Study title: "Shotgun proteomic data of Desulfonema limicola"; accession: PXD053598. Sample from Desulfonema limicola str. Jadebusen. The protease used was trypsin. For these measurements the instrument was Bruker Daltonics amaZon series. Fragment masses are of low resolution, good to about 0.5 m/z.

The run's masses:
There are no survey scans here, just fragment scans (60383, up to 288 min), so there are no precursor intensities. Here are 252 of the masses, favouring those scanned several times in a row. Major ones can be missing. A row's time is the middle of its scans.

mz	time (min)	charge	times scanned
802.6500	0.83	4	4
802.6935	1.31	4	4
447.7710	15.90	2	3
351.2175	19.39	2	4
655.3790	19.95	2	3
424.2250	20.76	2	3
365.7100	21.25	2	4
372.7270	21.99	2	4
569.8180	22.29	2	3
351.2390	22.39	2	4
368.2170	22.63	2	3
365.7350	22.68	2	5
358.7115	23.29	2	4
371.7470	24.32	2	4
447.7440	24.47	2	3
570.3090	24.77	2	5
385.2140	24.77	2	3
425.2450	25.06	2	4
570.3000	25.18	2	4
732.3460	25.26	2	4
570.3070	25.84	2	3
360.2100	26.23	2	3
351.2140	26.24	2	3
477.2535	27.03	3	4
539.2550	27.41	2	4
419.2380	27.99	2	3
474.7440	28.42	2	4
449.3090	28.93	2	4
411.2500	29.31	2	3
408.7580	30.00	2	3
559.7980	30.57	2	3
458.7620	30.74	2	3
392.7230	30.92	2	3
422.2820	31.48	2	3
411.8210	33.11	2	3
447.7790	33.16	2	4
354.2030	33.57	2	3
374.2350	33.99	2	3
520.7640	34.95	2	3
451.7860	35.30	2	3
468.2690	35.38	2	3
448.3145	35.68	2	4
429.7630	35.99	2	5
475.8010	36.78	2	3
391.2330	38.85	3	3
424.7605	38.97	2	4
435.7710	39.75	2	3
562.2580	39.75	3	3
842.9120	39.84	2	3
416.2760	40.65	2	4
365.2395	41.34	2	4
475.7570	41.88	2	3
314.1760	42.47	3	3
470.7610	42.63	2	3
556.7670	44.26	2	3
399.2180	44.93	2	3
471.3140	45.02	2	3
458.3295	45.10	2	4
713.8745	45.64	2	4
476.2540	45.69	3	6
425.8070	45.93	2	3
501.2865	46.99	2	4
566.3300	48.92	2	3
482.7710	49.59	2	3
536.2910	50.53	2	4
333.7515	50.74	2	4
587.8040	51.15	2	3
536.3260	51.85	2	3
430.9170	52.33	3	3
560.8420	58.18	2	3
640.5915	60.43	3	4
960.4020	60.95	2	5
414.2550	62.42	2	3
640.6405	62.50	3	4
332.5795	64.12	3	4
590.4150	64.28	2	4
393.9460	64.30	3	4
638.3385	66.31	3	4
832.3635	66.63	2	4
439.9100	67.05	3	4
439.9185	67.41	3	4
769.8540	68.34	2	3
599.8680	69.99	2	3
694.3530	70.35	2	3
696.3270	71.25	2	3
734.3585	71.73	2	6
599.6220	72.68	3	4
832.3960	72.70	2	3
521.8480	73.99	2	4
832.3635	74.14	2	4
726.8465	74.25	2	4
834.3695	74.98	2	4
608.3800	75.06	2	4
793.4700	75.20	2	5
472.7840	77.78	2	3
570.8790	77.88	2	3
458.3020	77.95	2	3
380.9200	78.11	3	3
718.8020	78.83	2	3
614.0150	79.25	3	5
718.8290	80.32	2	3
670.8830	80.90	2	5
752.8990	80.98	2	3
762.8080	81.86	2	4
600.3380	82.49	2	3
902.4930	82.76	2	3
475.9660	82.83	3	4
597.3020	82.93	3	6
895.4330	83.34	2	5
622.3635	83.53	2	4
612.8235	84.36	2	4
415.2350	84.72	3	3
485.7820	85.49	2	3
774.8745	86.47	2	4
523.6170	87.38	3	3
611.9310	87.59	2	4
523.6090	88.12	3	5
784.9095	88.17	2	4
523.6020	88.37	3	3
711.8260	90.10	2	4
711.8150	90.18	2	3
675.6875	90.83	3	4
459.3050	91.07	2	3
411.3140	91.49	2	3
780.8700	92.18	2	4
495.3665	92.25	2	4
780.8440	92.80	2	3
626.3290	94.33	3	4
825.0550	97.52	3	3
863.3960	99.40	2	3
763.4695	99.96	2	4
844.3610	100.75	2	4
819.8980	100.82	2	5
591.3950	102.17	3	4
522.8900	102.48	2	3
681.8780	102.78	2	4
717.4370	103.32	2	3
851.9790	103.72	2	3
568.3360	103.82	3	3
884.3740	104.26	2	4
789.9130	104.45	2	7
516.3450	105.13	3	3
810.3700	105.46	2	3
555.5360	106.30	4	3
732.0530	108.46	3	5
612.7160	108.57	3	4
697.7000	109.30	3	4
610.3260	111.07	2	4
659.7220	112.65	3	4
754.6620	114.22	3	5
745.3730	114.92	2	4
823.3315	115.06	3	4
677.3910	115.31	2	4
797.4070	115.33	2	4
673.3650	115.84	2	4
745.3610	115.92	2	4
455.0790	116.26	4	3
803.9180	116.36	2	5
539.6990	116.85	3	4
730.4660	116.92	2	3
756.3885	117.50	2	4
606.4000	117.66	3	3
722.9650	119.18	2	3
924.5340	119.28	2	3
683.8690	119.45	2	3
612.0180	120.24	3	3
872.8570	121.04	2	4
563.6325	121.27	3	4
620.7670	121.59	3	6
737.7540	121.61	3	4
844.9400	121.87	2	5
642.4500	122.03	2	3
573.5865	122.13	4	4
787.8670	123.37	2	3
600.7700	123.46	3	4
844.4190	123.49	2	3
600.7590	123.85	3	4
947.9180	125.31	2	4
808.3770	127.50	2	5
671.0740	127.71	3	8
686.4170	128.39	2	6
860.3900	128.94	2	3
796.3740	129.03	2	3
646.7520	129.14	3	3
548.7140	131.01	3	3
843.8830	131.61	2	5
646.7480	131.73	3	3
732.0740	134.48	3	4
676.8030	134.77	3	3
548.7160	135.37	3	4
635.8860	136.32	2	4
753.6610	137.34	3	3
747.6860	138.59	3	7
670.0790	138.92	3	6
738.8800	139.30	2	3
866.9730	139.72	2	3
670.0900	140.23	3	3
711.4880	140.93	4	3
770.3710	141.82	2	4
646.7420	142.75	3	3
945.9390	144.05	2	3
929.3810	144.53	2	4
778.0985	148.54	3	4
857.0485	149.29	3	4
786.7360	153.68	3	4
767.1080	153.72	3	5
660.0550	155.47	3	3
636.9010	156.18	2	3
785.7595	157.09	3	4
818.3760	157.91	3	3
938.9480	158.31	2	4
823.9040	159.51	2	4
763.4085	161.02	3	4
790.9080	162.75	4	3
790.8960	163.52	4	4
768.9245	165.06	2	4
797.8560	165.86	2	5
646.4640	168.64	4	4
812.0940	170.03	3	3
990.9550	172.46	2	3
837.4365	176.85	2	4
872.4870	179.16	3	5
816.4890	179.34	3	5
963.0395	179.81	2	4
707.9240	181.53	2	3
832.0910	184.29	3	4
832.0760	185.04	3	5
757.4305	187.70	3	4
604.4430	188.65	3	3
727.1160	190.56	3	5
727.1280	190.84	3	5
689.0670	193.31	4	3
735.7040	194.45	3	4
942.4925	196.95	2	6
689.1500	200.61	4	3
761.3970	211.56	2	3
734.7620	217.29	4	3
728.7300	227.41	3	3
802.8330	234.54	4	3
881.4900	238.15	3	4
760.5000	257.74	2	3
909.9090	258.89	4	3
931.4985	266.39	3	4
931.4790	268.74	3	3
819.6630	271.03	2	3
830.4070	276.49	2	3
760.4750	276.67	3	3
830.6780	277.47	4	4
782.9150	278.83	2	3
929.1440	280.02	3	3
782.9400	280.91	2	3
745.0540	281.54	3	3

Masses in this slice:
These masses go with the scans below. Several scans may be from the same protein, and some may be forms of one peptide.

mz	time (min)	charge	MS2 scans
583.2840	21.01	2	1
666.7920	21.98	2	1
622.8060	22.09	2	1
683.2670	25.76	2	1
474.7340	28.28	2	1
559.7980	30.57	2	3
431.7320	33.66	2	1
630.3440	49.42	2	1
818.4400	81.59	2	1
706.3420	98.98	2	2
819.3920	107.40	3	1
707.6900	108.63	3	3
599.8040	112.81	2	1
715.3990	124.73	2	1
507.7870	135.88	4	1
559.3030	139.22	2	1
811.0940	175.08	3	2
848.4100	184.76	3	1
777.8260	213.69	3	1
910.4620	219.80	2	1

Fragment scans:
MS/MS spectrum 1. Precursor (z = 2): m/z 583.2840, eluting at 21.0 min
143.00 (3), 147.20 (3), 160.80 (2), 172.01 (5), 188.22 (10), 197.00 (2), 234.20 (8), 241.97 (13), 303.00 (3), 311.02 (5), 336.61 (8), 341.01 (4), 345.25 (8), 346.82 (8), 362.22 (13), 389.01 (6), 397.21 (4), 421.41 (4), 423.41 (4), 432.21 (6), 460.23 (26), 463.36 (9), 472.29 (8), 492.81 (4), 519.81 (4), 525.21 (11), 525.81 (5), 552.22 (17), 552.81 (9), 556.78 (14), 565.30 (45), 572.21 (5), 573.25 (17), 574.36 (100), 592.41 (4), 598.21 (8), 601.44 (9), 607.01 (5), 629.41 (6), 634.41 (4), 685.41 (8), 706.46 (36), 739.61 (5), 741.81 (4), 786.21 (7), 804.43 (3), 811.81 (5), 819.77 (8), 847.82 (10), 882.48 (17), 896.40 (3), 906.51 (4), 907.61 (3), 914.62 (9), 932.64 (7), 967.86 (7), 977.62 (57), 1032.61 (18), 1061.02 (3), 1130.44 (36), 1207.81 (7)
Candidate peptides:
  TSASLNETQSK (prob. 99%)
Peaks accounted for: 147.20 [y1], 234.20 [y2], 241.97 [b3-H2O], 362.22 [y3], 460.23 [b5], 463.36 [y4], 592.41 [y5], 685.41 [b7-H2O], 706.46 [y6], 804.43 [b8], 819.77 [y7], 906.51 [y8], 914.62 [b9-H2O], 932.64 [b9], 977.62 [y9]

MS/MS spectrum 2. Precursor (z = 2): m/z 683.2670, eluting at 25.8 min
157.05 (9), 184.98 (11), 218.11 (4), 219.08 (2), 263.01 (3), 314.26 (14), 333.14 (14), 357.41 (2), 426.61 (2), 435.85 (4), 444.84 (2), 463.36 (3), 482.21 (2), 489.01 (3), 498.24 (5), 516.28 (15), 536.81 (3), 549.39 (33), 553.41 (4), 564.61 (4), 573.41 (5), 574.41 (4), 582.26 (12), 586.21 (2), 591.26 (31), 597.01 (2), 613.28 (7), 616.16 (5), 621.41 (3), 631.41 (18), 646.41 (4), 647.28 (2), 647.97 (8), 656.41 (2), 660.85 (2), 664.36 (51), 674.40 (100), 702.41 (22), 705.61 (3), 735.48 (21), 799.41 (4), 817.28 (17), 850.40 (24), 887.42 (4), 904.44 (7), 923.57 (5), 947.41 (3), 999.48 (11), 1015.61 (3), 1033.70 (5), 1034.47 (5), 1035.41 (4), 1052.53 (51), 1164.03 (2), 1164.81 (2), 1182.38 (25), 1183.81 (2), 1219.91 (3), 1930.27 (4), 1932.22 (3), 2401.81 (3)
Candidate peptides:
  ALESDDADSEDAK (prob. 99%)
Peaks accounted for: 157.05 [a2], 184.98 [b2], 218.11 [y2], 314.26 [b3], 333.14 [y3], 498.24 [b5-H2O], 516.28 [b5], 549.39 [y5], 582.26 [y11-H2O++], 591.26 [y11++], 613.28 [b6-H2O], 631.41 [b6], 646.41 [y6-H2O], 647.97 [y12++], 664.36 [y6], 674.40 [precursor-H2O++], 702.41 [b7], 735.48 [y7], 799.41 [b8-H2O], 817.28 [b8], 850.40 [y8], 887.42 [b9-NH3], 904.44 [b9], 947.41 [y9-H2O], 1015.61 [b10-H2O], 1033.70 [b10], 1034.47 [y10-H2O], 1052.53 [y10]

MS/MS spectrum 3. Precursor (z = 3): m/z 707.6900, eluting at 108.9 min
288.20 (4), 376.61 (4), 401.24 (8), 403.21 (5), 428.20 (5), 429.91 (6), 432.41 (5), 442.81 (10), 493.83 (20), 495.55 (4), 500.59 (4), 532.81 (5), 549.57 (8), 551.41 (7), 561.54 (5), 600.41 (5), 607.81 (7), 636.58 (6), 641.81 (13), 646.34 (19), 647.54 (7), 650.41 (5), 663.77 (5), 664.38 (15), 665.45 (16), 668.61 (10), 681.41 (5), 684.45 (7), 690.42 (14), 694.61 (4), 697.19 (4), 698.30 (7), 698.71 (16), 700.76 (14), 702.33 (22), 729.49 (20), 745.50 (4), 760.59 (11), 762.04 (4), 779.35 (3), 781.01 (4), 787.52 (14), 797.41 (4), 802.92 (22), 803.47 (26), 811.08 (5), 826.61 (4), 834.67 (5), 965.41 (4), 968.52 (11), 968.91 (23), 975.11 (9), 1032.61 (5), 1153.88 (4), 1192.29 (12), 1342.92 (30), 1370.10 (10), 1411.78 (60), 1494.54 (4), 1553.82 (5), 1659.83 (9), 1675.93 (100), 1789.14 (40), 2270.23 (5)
Candidate peptides:
  ANFIAFDQIDKAPEEKER (prob. 99%)
Peaks accounted for: 429.91 [y7++], 432.41 [y3], 493.83 [y8++], 551.41 [y9++], 561.54 [y4], 607.81 [y10++], 646.34 [b6-H2O or y16+++], 664.38 [b6], 684.45 [y17+++], 690.42 [y5], 729.49 [y12++], 779.35 [b7], 781.01 [b14++], 787.52 [y6], 802.92 [y13++], 968.91 [y16++], 1342.92 [y11], 1675.93 [y14], 1789.14 [y15]

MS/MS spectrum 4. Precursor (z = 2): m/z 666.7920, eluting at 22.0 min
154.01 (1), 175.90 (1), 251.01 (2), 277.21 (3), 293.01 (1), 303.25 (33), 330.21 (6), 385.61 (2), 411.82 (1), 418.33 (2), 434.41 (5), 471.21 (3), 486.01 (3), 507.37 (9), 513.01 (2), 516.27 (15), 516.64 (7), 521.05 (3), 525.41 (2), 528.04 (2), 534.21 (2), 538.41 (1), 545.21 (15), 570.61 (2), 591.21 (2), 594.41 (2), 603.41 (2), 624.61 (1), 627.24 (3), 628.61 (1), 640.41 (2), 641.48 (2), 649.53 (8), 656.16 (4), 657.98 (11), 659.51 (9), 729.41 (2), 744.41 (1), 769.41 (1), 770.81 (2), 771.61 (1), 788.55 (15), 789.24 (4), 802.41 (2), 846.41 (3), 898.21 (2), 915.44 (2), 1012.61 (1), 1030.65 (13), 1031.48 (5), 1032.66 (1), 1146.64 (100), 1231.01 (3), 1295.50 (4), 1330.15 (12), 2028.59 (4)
Candidate peptides:
  ADDQDEGAIDKR (prob. 99%)
Peaks accounted for: 303.25 [y2], 330.21 [y6++], 418.33 [y3], 507.37 [y9-H2O++], 516.27 [y9++], 528.04 [b5-NH3], 545.21 [b5], 641.48 [y6-H2O], 656.16 [b6-H2O], 657.98 [precursor-H2O++], 659.51 [y6], 788.55 [y7], 802.41 [b8], 915.44 [b9], 1030.65 [b10], 1146.64 [y10]

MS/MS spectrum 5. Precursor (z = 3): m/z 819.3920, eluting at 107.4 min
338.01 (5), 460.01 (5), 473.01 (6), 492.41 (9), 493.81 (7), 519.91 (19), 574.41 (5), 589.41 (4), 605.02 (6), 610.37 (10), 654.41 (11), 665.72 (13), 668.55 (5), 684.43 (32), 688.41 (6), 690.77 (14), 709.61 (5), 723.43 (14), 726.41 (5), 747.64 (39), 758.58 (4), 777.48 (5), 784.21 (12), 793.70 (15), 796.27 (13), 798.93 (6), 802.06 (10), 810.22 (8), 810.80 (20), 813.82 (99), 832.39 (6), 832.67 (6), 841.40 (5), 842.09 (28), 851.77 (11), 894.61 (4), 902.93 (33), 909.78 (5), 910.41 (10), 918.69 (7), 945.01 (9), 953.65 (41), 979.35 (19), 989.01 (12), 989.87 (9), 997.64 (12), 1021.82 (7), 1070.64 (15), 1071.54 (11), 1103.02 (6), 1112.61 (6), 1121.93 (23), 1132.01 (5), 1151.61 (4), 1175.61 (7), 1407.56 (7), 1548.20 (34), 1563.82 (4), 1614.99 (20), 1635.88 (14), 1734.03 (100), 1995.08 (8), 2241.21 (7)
Candidate peptides:
  SQTFSTAADNQPAVSIHVLQGER (prob. 90%)
Peaks accounted for: 519.91 [y9++], 605.02 [y11++], 684.43 [y6-NH3], 723.43 [b7], 777.48 [b8-NH3], 810.22 [b16++], 813.82 [precursor-H2O+++], 832.39 [y15++], 902.93 [y17++], 953.65 [y18++], 1070.64 [y20++], 1151.61 [b11], 1548.20 [y14], 1734.03 [y16], 2241.21 [y21]

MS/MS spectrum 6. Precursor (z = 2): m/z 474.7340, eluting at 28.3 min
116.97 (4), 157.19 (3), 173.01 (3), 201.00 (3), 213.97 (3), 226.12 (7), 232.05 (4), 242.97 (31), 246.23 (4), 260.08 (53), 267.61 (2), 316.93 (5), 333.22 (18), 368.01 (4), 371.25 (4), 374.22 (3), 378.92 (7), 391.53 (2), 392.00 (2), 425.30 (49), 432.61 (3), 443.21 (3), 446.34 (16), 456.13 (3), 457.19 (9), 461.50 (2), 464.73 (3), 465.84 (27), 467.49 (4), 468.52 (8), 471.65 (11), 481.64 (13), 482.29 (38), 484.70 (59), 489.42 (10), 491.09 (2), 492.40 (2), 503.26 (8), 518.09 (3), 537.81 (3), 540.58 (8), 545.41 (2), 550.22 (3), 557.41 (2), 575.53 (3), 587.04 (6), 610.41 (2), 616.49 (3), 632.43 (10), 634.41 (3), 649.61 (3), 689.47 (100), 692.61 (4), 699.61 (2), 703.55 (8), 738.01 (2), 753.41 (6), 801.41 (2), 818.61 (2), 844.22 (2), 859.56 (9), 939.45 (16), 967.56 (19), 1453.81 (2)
Candidate peptides:
  VC[+57.0215]GGELSAR (prob. 99%)
Peaks accounted for: 157.19 [y1-H2O], 246.23 [y2], 260.08 [b2], 316.93 [y6++], 333.22 [y3], 374.22 [b4], 425.30 [y8++], 446.34 [y4], 465.84 [precursor-H2O++], 503.26 [b5], 557.41 [y5-H2O], 632.43 [y6], 689.47 [y7]

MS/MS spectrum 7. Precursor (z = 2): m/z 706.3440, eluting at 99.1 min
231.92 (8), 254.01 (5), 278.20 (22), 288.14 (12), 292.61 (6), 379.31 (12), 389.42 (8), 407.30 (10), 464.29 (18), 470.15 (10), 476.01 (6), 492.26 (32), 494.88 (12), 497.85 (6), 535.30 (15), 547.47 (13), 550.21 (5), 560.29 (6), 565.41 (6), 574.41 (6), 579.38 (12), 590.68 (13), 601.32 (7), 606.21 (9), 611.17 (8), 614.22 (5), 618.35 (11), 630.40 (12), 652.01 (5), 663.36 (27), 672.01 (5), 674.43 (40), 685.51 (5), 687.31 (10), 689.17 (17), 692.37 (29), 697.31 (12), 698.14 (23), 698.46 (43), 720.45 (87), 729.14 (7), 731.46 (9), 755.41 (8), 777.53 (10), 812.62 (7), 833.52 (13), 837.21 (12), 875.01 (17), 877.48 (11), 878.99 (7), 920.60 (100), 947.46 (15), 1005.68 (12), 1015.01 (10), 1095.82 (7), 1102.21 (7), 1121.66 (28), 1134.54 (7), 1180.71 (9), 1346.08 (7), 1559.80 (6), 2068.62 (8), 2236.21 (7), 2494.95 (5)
Candidate peptides:
  AC[+57.0215]FISIGQAGEMK (prob. 99%)
Peaks accounted for: 278.20 [y2], 379.31 [b3], 407.30 [y3], 464.29 [y4], 492.26 [b4], 535.30 [y5], 579.38 [b5], 663.36 [y6], 674.43 [b6-H2O], 692.37 [b6], 697.31 [precursor-H2O++], 720.45 [y7], 731.46 [b7-H2O], 833.52 [y8], 877.48 [b8], 920.60 [y9], 1005.68 [b10], 1134.54 [b11], 1180.71 [y11]

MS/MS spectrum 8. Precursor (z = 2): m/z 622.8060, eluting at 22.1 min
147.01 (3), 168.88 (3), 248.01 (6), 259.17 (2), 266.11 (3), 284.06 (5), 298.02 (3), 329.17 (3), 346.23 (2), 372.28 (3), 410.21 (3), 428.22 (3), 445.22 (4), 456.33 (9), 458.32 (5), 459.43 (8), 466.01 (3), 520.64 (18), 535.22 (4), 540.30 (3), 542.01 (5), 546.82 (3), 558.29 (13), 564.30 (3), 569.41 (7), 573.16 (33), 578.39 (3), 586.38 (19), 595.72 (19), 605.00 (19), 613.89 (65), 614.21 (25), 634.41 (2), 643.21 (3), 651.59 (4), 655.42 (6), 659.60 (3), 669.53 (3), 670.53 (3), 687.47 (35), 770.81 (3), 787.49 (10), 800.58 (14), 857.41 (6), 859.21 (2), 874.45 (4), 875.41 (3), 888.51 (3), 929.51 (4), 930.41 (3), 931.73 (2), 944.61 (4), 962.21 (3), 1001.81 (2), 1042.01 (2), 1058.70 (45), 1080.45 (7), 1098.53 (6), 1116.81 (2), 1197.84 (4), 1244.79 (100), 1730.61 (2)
Candidate peptides:
  VSEELTQSSHK (prob. 99%)
Peaks accounted for: 147.01 [y1], 266.11 [y2-H2O], 284.06 [y2], 445.22 [b4], 456.33 [y8-H2O++], 458.32 [y4], 520.64 [y9-H2O++], 540.30 [b5-H2O], 558.29 [b5], 569.41 [y5-NH3], 573.16 [y10++], 586.38 [y5], 613.89 [precursor-H2O++], 659.60 [b6], 669.53 [y6-H2O], 687.47 [y6], 787.49 [b7], 800.58 [y7], 857.41 [b8-NH3], 874.45 [b8], 929.51 [y8], 930.41 [y8 13C], 944.61 [b9-NH3], 1058.70 [y9], 1080.45 [b10-H2O], 1098.53 [b10]

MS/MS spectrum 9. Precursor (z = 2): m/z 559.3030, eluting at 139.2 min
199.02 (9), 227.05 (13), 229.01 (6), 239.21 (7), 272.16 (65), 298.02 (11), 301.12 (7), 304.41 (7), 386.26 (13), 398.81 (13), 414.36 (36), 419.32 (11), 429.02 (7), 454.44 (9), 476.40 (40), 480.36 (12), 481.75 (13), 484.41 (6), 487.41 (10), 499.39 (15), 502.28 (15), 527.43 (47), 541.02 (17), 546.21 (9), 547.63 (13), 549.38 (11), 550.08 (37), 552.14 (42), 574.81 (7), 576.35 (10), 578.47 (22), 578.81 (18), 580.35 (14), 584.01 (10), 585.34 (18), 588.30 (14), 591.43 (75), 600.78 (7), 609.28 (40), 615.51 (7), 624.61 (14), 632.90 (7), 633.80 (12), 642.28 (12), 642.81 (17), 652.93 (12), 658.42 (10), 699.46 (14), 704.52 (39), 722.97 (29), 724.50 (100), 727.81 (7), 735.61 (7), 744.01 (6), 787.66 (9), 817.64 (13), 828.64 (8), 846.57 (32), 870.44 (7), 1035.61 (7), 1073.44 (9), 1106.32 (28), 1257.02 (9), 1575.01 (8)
Candidate peptides:
  GGWLLDGFPR (prob. 99%)
Peaks accounted for: 272.16 [y2], 301.12 [b3], 386.26 [a4], 414.36 [b4], 419.32 [y3], 476.40 [y4], 499.39 [a5], 527.43 [b5], 550.08 [precursor-H2O++], 591.43 [y5], 699.46 [b7], 704.52 [y6], 817.64 [y7], 828.64 [b8-H2O], 846.57 [b8]

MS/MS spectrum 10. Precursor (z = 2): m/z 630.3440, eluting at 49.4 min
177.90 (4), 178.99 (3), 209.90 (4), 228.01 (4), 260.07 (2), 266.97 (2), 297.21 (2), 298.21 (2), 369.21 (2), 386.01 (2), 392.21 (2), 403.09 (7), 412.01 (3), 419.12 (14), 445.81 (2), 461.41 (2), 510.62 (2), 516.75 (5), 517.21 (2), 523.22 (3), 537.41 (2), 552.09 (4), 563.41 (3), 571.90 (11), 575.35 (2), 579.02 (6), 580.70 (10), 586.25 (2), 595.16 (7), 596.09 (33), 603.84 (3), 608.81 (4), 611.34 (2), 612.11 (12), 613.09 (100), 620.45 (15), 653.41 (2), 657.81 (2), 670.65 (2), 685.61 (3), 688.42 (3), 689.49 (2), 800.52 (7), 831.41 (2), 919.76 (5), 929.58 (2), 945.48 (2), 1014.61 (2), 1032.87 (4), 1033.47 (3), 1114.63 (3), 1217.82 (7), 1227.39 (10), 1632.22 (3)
Candidate peptides:
  VQSEKLDEALK (prob. 90%)
Peaks accounted for: 228.01 [b2], 297.21 [b3-H2O], 298.21 [b3-NH3], 516.75 [y9++], 571.90 [y10-H2O++], 580.70 [y10++], 685.61 [b6], 688.42 [y6], 689.49 [y6 13C], 800.52 [b7], 929.58 [b8], 1014.61 [y9-H2O]

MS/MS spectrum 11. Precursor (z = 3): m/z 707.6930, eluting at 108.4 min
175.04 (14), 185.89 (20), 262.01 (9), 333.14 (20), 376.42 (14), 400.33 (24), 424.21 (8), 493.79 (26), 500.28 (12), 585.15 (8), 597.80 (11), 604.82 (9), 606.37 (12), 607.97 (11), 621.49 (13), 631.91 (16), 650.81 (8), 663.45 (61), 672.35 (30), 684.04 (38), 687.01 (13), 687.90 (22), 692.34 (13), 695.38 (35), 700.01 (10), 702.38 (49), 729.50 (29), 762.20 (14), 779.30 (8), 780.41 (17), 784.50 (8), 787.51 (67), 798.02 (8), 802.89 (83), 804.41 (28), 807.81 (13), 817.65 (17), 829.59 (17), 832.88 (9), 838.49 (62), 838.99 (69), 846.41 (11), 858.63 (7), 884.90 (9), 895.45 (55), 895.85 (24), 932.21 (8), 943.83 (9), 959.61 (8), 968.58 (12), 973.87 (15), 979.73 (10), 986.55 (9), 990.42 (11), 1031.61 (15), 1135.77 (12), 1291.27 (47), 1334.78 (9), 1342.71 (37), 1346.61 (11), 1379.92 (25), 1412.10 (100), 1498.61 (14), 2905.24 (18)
The same precursor as scan 3. Recurring here: scan 3's b7, y6, y8++, y10++, y11, y12++, y13++ and y17+++.
Candidate peptides:
  ANFIAFDQIDKAPEEKER (prob. 99%)
Peaks accounted for: 175.04 [y1], 185.89 [b2], 333.14 [b3], 493.79 [y8++], 500.28 [b5-NH3], 607.97 [y10++], 672.35 [y11++], 684.04 [y17+++], 729.50 [y12++], 762.20 [b7-NH3], 779.30 [b7], 787.51 [y6], 802.89 [y13++], 829.59 [y14-H2O++], 838.49 [y14++], 858.63 [y7], 895.45 [y15++], 959.61 [y16-H2O++], 968.58 [y16++ or y8-H2O], 973.87 [b17++], 986.55 [y8], 1135.77 [b10], 1334.78 [b12], 1342.71 [y11]

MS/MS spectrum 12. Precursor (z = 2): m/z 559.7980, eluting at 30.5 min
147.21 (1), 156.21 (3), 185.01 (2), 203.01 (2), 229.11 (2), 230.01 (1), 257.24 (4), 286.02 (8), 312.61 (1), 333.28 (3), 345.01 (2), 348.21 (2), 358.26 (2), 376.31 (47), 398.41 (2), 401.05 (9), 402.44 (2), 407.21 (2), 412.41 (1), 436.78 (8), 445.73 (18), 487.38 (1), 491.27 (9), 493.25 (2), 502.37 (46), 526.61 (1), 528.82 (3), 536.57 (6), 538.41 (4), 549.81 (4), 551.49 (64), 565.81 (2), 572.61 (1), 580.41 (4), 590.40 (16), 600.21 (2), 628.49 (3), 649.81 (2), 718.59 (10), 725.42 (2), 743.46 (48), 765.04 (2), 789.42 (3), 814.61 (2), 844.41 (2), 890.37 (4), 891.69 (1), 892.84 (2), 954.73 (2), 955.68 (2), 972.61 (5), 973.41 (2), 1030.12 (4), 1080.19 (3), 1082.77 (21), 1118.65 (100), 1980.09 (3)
Candidate peptides:
  DLGDKVDAGTK (prob. 99%)
Peaks accounted for: 147.21 [y1], 286.02 [b3], 376.31 [y4], 401.05 [b4], 445.73 [y9++], 491.27 [y5], 502.37 [y10++], 590.40 [y6], 628.49 [b6], 718.59 [y7], 725.42 [b7-H2O], 743.46 [b7], 890.37 [y9], 954.73 [b10-H2O], 955.68 [b10-H2O 13C], 972.61 [b10], 973.41 [b10 13C]

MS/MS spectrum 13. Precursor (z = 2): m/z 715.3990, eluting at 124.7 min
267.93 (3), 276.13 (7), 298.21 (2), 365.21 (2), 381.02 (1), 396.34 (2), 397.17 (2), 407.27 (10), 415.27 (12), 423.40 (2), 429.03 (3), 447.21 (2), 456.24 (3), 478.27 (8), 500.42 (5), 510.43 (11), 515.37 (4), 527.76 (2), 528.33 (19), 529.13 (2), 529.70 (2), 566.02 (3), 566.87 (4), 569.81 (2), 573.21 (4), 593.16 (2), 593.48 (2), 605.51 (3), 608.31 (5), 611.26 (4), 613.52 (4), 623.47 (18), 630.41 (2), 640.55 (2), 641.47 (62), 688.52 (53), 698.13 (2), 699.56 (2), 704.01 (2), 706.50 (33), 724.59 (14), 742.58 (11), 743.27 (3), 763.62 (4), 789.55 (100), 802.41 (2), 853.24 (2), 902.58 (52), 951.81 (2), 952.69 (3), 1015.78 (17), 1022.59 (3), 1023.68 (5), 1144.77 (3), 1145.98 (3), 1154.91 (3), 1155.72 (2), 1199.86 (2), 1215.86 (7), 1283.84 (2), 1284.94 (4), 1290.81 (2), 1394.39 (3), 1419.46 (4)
Candidate peptides:
  ITAELITPIAMEK (prob. 99%)
Peaks accounted for: 276.13 [y2], 397.17 [b4-H2O], 407.27 [y3], 415.27 [b4], 478.27 [y4], 500.42 [a5], 510.43 [b5-H2O], 528.33 [b5], 529.13 [b5 13C], 608.31 [y11++], 613.52 [a6], 623.47 [b6-H2O], 641.47 [b6], 688.52 [y6], 706.50 [precursor-H2O++], 724.59 [b7-H2O], 742.58 [b7], 789.55 [y7], 902.58 [y8], 952.69 [b9], 1015.78 [y9], 1023.68 [b10], 1144.77 [y10], 1215.86 [y11], 1283.84 [b12]

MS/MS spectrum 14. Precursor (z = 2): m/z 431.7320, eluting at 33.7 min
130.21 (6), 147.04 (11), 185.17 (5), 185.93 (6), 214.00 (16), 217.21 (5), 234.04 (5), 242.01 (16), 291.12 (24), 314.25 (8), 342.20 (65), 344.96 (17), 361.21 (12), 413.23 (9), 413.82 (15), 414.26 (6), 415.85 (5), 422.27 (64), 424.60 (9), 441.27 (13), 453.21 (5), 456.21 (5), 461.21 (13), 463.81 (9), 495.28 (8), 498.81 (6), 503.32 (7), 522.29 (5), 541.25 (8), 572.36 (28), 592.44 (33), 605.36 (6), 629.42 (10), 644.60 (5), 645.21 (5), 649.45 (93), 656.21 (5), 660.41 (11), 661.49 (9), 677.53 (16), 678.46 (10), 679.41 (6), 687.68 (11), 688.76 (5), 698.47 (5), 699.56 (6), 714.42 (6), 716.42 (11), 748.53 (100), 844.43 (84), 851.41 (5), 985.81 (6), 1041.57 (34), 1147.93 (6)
Candidate peptides:
  GGVGAVMGSK (prob. 99%)
Peaks accounted for: 130.21 [y1-NH3], 147.04 [y1], 214.00 [b3], 217.21 [y2-NH3], 234.04 [y2], 291.12 [y3], 314.25 [a5], 342.20 [b5], 413.23 [a6], 422.27 [y4], 441.27 [b6], 503.32 [y5-H2O], 572.36 [b7], 592.44 [y6], 629.42 [b8], 649.45 [y7], 698.47 [b9-H2O], 716.42 [b9], 748.53 [y8]

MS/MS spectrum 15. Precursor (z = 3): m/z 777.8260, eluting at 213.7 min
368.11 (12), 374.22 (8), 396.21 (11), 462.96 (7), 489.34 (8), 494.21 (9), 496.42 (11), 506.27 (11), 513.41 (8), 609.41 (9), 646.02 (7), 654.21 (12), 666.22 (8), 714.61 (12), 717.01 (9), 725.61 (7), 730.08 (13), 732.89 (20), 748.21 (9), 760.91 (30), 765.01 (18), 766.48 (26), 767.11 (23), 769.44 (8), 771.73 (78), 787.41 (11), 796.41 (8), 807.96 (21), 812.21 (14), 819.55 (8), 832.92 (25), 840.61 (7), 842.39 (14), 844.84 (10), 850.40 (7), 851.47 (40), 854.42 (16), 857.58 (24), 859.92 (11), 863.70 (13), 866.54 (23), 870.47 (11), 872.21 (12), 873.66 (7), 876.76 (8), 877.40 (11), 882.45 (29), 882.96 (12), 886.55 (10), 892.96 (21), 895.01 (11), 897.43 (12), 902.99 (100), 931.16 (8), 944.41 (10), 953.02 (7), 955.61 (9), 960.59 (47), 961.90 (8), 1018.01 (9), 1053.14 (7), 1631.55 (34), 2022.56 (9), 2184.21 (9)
Candidate peptides: not identified

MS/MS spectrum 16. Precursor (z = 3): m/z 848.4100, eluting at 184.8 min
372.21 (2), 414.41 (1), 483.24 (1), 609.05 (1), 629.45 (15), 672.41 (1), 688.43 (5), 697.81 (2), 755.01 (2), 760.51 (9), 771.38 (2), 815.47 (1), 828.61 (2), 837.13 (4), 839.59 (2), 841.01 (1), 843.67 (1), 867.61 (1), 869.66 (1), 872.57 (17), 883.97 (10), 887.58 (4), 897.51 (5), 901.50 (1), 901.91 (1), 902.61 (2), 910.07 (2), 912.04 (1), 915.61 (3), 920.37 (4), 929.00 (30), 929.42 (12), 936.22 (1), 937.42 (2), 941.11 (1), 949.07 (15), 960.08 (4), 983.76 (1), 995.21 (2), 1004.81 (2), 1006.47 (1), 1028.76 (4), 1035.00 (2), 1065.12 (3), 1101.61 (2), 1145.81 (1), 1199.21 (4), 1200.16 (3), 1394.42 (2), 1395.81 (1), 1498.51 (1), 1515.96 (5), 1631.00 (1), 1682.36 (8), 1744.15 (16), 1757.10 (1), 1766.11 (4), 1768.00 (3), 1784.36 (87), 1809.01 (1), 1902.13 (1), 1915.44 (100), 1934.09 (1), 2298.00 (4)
Candidate peptides:
  TTDVTGILNLPEGVEMIMPGDNVK (prob. 90%)
Peaks accounted for: 629.45 [y6], 688.43 [b7], 760.51 [y7], 887.58 [a9], 897.51 [b9-H2O], 915.61 [b9], 949.07 [b18-H2O++], 1028.76 [b10], 1199.21 [b23++], 1515.96 [y14], 1766.11 [b17-H2O], 1784.36 [b17], 1915.44 [b18], 2298.00 [b22]

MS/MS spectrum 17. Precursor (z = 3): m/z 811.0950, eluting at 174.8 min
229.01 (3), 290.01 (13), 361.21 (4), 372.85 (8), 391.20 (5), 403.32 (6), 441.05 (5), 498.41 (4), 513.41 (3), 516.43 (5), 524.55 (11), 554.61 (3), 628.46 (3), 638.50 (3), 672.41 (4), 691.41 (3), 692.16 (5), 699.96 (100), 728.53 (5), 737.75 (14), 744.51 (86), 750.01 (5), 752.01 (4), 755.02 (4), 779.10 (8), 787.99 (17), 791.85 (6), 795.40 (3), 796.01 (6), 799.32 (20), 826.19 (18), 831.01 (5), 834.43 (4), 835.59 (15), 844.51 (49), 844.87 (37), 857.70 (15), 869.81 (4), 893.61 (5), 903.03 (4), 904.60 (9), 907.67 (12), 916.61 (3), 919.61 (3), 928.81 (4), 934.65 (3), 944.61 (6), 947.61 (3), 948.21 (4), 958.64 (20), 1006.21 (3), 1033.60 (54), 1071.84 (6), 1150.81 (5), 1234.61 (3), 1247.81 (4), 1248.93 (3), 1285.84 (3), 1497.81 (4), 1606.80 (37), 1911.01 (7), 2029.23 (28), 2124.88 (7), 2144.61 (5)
Candidate peptides:
  EYIDKGDLVPDDITIPMILDR (prob. 99%)
Peaks accounted for: 290.01 [y2], 372.85 [y6++], 403.32 [y3], 498.41 [y4-H2O], 516.43 [y4], 699.96 [y12++], 728.53 [b13-H2O++], 737.75 [b13++], 744.51 [y6], 779.10 [b14-H2O++], 787.99 [b14++], 835.59 [b15-H2O++], 844.51 [b15++], 857.70 [y7], 916.61 [b8-H2O], 934.65 [b8], 958.64 [y8], 1006.21 [b18-H2O++], 1033.60 [b9], 1497.81 [y13], 1911.01 [y17], 2029.23 [b18]

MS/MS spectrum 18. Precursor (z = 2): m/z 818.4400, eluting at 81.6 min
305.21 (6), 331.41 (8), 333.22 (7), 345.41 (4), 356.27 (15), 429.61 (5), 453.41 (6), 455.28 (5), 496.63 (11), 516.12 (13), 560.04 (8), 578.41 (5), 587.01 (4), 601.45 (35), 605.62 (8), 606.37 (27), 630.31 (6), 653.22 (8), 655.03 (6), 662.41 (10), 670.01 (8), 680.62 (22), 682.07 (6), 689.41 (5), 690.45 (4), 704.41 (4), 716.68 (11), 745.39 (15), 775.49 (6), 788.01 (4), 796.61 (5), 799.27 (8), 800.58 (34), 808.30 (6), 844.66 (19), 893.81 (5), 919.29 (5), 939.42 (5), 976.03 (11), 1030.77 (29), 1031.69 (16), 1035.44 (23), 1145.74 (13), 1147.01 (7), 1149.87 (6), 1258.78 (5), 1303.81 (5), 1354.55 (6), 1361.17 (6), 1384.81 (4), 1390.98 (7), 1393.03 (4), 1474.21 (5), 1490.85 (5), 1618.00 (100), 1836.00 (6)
Candidate peptides:
  YITLDGEKDINQVK (prob. 99%)
Peaks accounted for: 356.27 [y3-H2O], 516.12 [y9++], 578.41 [a5], 601.45 [y5], 606.37 [b5], 630.31 [y11++], 680.62 [y12++], 716.68 [y6], 745.39 [b13++], 775.49 [b7-NH3], 844.66 [y7], 1030.77 [y9], 1031.69 [y9 13C], 1035.44 [b9], 1145.74 [y10], 1258.78 [y11], 1390.98 [b12]

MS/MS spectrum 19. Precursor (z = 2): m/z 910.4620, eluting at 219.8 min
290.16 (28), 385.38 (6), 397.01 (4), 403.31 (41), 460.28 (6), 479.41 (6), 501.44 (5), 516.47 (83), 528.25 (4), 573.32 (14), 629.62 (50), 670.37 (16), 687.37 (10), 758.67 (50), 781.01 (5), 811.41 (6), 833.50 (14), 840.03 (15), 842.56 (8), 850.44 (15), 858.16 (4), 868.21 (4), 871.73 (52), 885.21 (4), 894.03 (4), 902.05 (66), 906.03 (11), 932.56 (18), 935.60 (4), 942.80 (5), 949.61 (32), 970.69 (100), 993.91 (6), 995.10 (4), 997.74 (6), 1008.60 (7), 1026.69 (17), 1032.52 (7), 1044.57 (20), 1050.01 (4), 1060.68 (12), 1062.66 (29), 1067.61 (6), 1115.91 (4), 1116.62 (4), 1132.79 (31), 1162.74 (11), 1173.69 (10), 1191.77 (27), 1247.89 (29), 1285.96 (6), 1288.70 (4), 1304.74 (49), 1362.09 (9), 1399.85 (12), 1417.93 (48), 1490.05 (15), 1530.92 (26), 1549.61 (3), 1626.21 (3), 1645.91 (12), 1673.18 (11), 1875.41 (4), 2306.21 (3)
Candidate peptides:
  AAGMELNYVLEILLDR (prob. 99%)
Peaks accounted for: 290.16 [y2], 385.38 [y3-H2O], 403.31 [y3], 460.28 [b5], 516.47 [y4], 573.32 [b6], 629.62 [y5], 670.37 [b7-NH3], 687.37 [b7], 758.67 [y6], 811.41 [y13++], 833.50 [b8-NH3], 850.44 [b8], 871.73 [y7], 932.56 [b9-NH3], 949.61 [b9], 970.69 [y8], 1044.57 [b10-H2O], 1062.66 [b10], 1115.91 [y9-H2O], 1116.62 [y9-NH3], 1173.69 [b11-H2O], 1191.77 [b11], 1247.89 [y10], 1304.74 [b12], 1399.85 [b13-H2O], 1417.93 [b13], 1490.05 [y12], 1530.92 [b14], 1645.91 [b15]

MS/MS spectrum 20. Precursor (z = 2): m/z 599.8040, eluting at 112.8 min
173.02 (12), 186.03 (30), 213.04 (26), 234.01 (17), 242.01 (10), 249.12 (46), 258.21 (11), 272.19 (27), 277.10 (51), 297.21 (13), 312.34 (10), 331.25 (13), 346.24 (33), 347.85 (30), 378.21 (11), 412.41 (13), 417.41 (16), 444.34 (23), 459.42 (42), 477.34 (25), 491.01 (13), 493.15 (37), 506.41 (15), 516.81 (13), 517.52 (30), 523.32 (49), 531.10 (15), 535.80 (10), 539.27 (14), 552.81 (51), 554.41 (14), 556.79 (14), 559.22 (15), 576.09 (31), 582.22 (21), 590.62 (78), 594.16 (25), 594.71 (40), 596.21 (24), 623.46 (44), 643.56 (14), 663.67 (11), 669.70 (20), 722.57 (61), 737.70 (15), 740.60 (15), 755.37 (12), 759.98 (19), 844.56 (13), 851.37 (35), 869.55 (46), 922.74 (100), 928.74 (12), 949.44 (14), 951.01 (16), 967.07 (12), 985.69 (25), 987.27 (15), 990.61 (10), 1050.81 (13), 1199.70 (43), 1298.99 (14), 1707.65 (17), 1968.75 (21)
Candidate peptides:
  FEAEVYILSK (prob. 95%)
Peaks accounted for: 234.01 [y2], 249.12 [a2], 277.10 [b2], 312.34 [y5++], 417.41 [y7-H2O++], 477.34 [b4], 517.52 [y9-H2O++], 576.09 [b5], 590.62 [precursor-H2O++], 623.46 [y5], 722.57 [y6], 851.37 [y7], 922.74 [y8]

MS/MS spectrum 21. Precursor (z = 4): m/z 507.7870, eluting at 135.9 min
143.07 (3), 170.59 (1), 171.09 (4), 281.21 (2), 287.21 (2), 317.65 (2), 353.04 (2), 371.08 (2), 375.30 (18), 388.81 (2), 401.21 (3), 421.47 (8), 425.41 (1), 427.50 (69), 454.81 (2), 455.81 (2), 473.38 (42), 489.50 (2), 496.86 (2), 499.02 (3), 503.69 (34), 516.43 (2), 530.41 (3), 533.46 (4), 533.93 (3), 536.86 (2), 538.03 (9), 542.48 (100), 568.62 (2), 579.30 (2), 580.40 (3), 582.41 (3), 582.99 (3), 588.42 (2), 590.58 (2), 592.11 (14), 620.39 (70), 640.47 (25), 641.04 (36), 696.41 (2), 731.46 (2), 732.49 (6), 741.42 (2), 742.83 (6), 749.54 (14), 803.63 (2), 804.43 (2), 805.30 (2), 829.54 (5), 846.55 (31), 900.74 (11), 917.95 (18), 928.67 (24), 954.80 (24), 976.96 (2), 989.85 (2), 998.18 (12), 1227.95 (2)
Candidate peptides:
  GIIHVNDPVEIVGIRPTAK (prob. 99%)
Peaks accounted for: 171.09 [b2], 375.30 [b7++], 421.47 [b4 or y8++], 427.50 [y12+++], 473.38 [b9++], 503.69 [precursor-H2O++++], 533.46 [y10-H2O++], 536.86 [y15+++], 538.03 [b10++], 542.48 [y10++], 592.11 [y11++], 620.39 [y17+++], 640.47 [y12++], 731.46 [b7-H2O], 732.49 [b7-NH3], 742.83 [y7], 749.54 [b7], 829.54 [b8-NH3], 846.55 [b8], 928.67 [b9-NH3], 954.80 [y9]

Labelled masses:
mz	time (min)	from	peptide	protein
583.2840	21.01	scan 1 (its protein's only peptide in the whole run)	TSASLNETQSK	Uncharacterized protein (A0A975B3R0) (rests on one peptide)
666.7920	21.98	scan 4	ADDQDEGAIDKR	adk
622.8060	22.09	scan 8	VSEELTQSSHK	dnaK
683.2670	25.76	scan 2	ALESDDADSEDAK	tuf1
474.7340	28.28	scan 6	VC[+57.0215]GGELSAR	adk
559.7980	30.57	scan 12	DLGDKVDAGTK	dnaK
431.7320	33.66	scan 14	GGVGAVMGSK	aor1
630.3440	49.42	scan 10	VQSEKLDEALK	adk
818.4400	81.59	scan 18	YITLDGEKDINQVK	adk
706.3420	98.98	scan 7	AC[+57.0215]FISIGQAGEMK	aor1
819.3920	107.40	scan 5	SQTFSTAADNQPAVSIHVLQGER	dnaK
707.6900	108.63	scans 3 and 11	ANFIAFDQIDKAPEEKER	tuf1
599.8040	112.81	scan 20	FEAEVYILSK	tuf1
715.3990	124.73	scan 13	ITAELITPIAMEK	tuf1
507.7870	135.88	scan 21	GIIHVNDPVEIVGIRPTAK	tuf1
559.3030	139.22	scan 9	GGWLLDGFPR	adk
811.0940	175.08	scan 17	EYIDKGDLVPDDITIPMILDR	adk
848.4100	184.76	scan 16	TTDVTGILNLPEGVEMIMPGDNVK	tuf1
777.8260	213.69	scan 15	unassigned	-
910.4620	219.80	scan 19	AAGMELNYVLEILLDR	adk

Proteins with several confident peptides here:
- Scans 2, 3, 11, 13, 16, 20 and 21: 6 peptides of Elongation factor Tu (tuf1, A0A975B4W2). These scans cover residues 42-59, 178-190, 238-256, 308-317 and 338-374 of its 397 residues.
- Scans 4, 6, 9, 10, 17, 18 and 19: 7 peptides of Adenylate kinase (adk, A0A975BBR9). These scans cover residues 51-71, 79-88, 91-117, 154-174 and 202-215 of its 222 residues.
- Scans 5, 8 and 12: 3 peptides of Chaperone protein DnaK (dnaK, A0A975GEU7). These scans cover residues 418-440, 547-557 and 582-592 of its 641 residues.
- Scans 7 and 14: 2 peptides of Tungsten-containing aldehyde:ferredoxin oxidoreductase (aor1, A0A975BA10). These scans cover residues 155-167 and 189-198 of its 578 residues.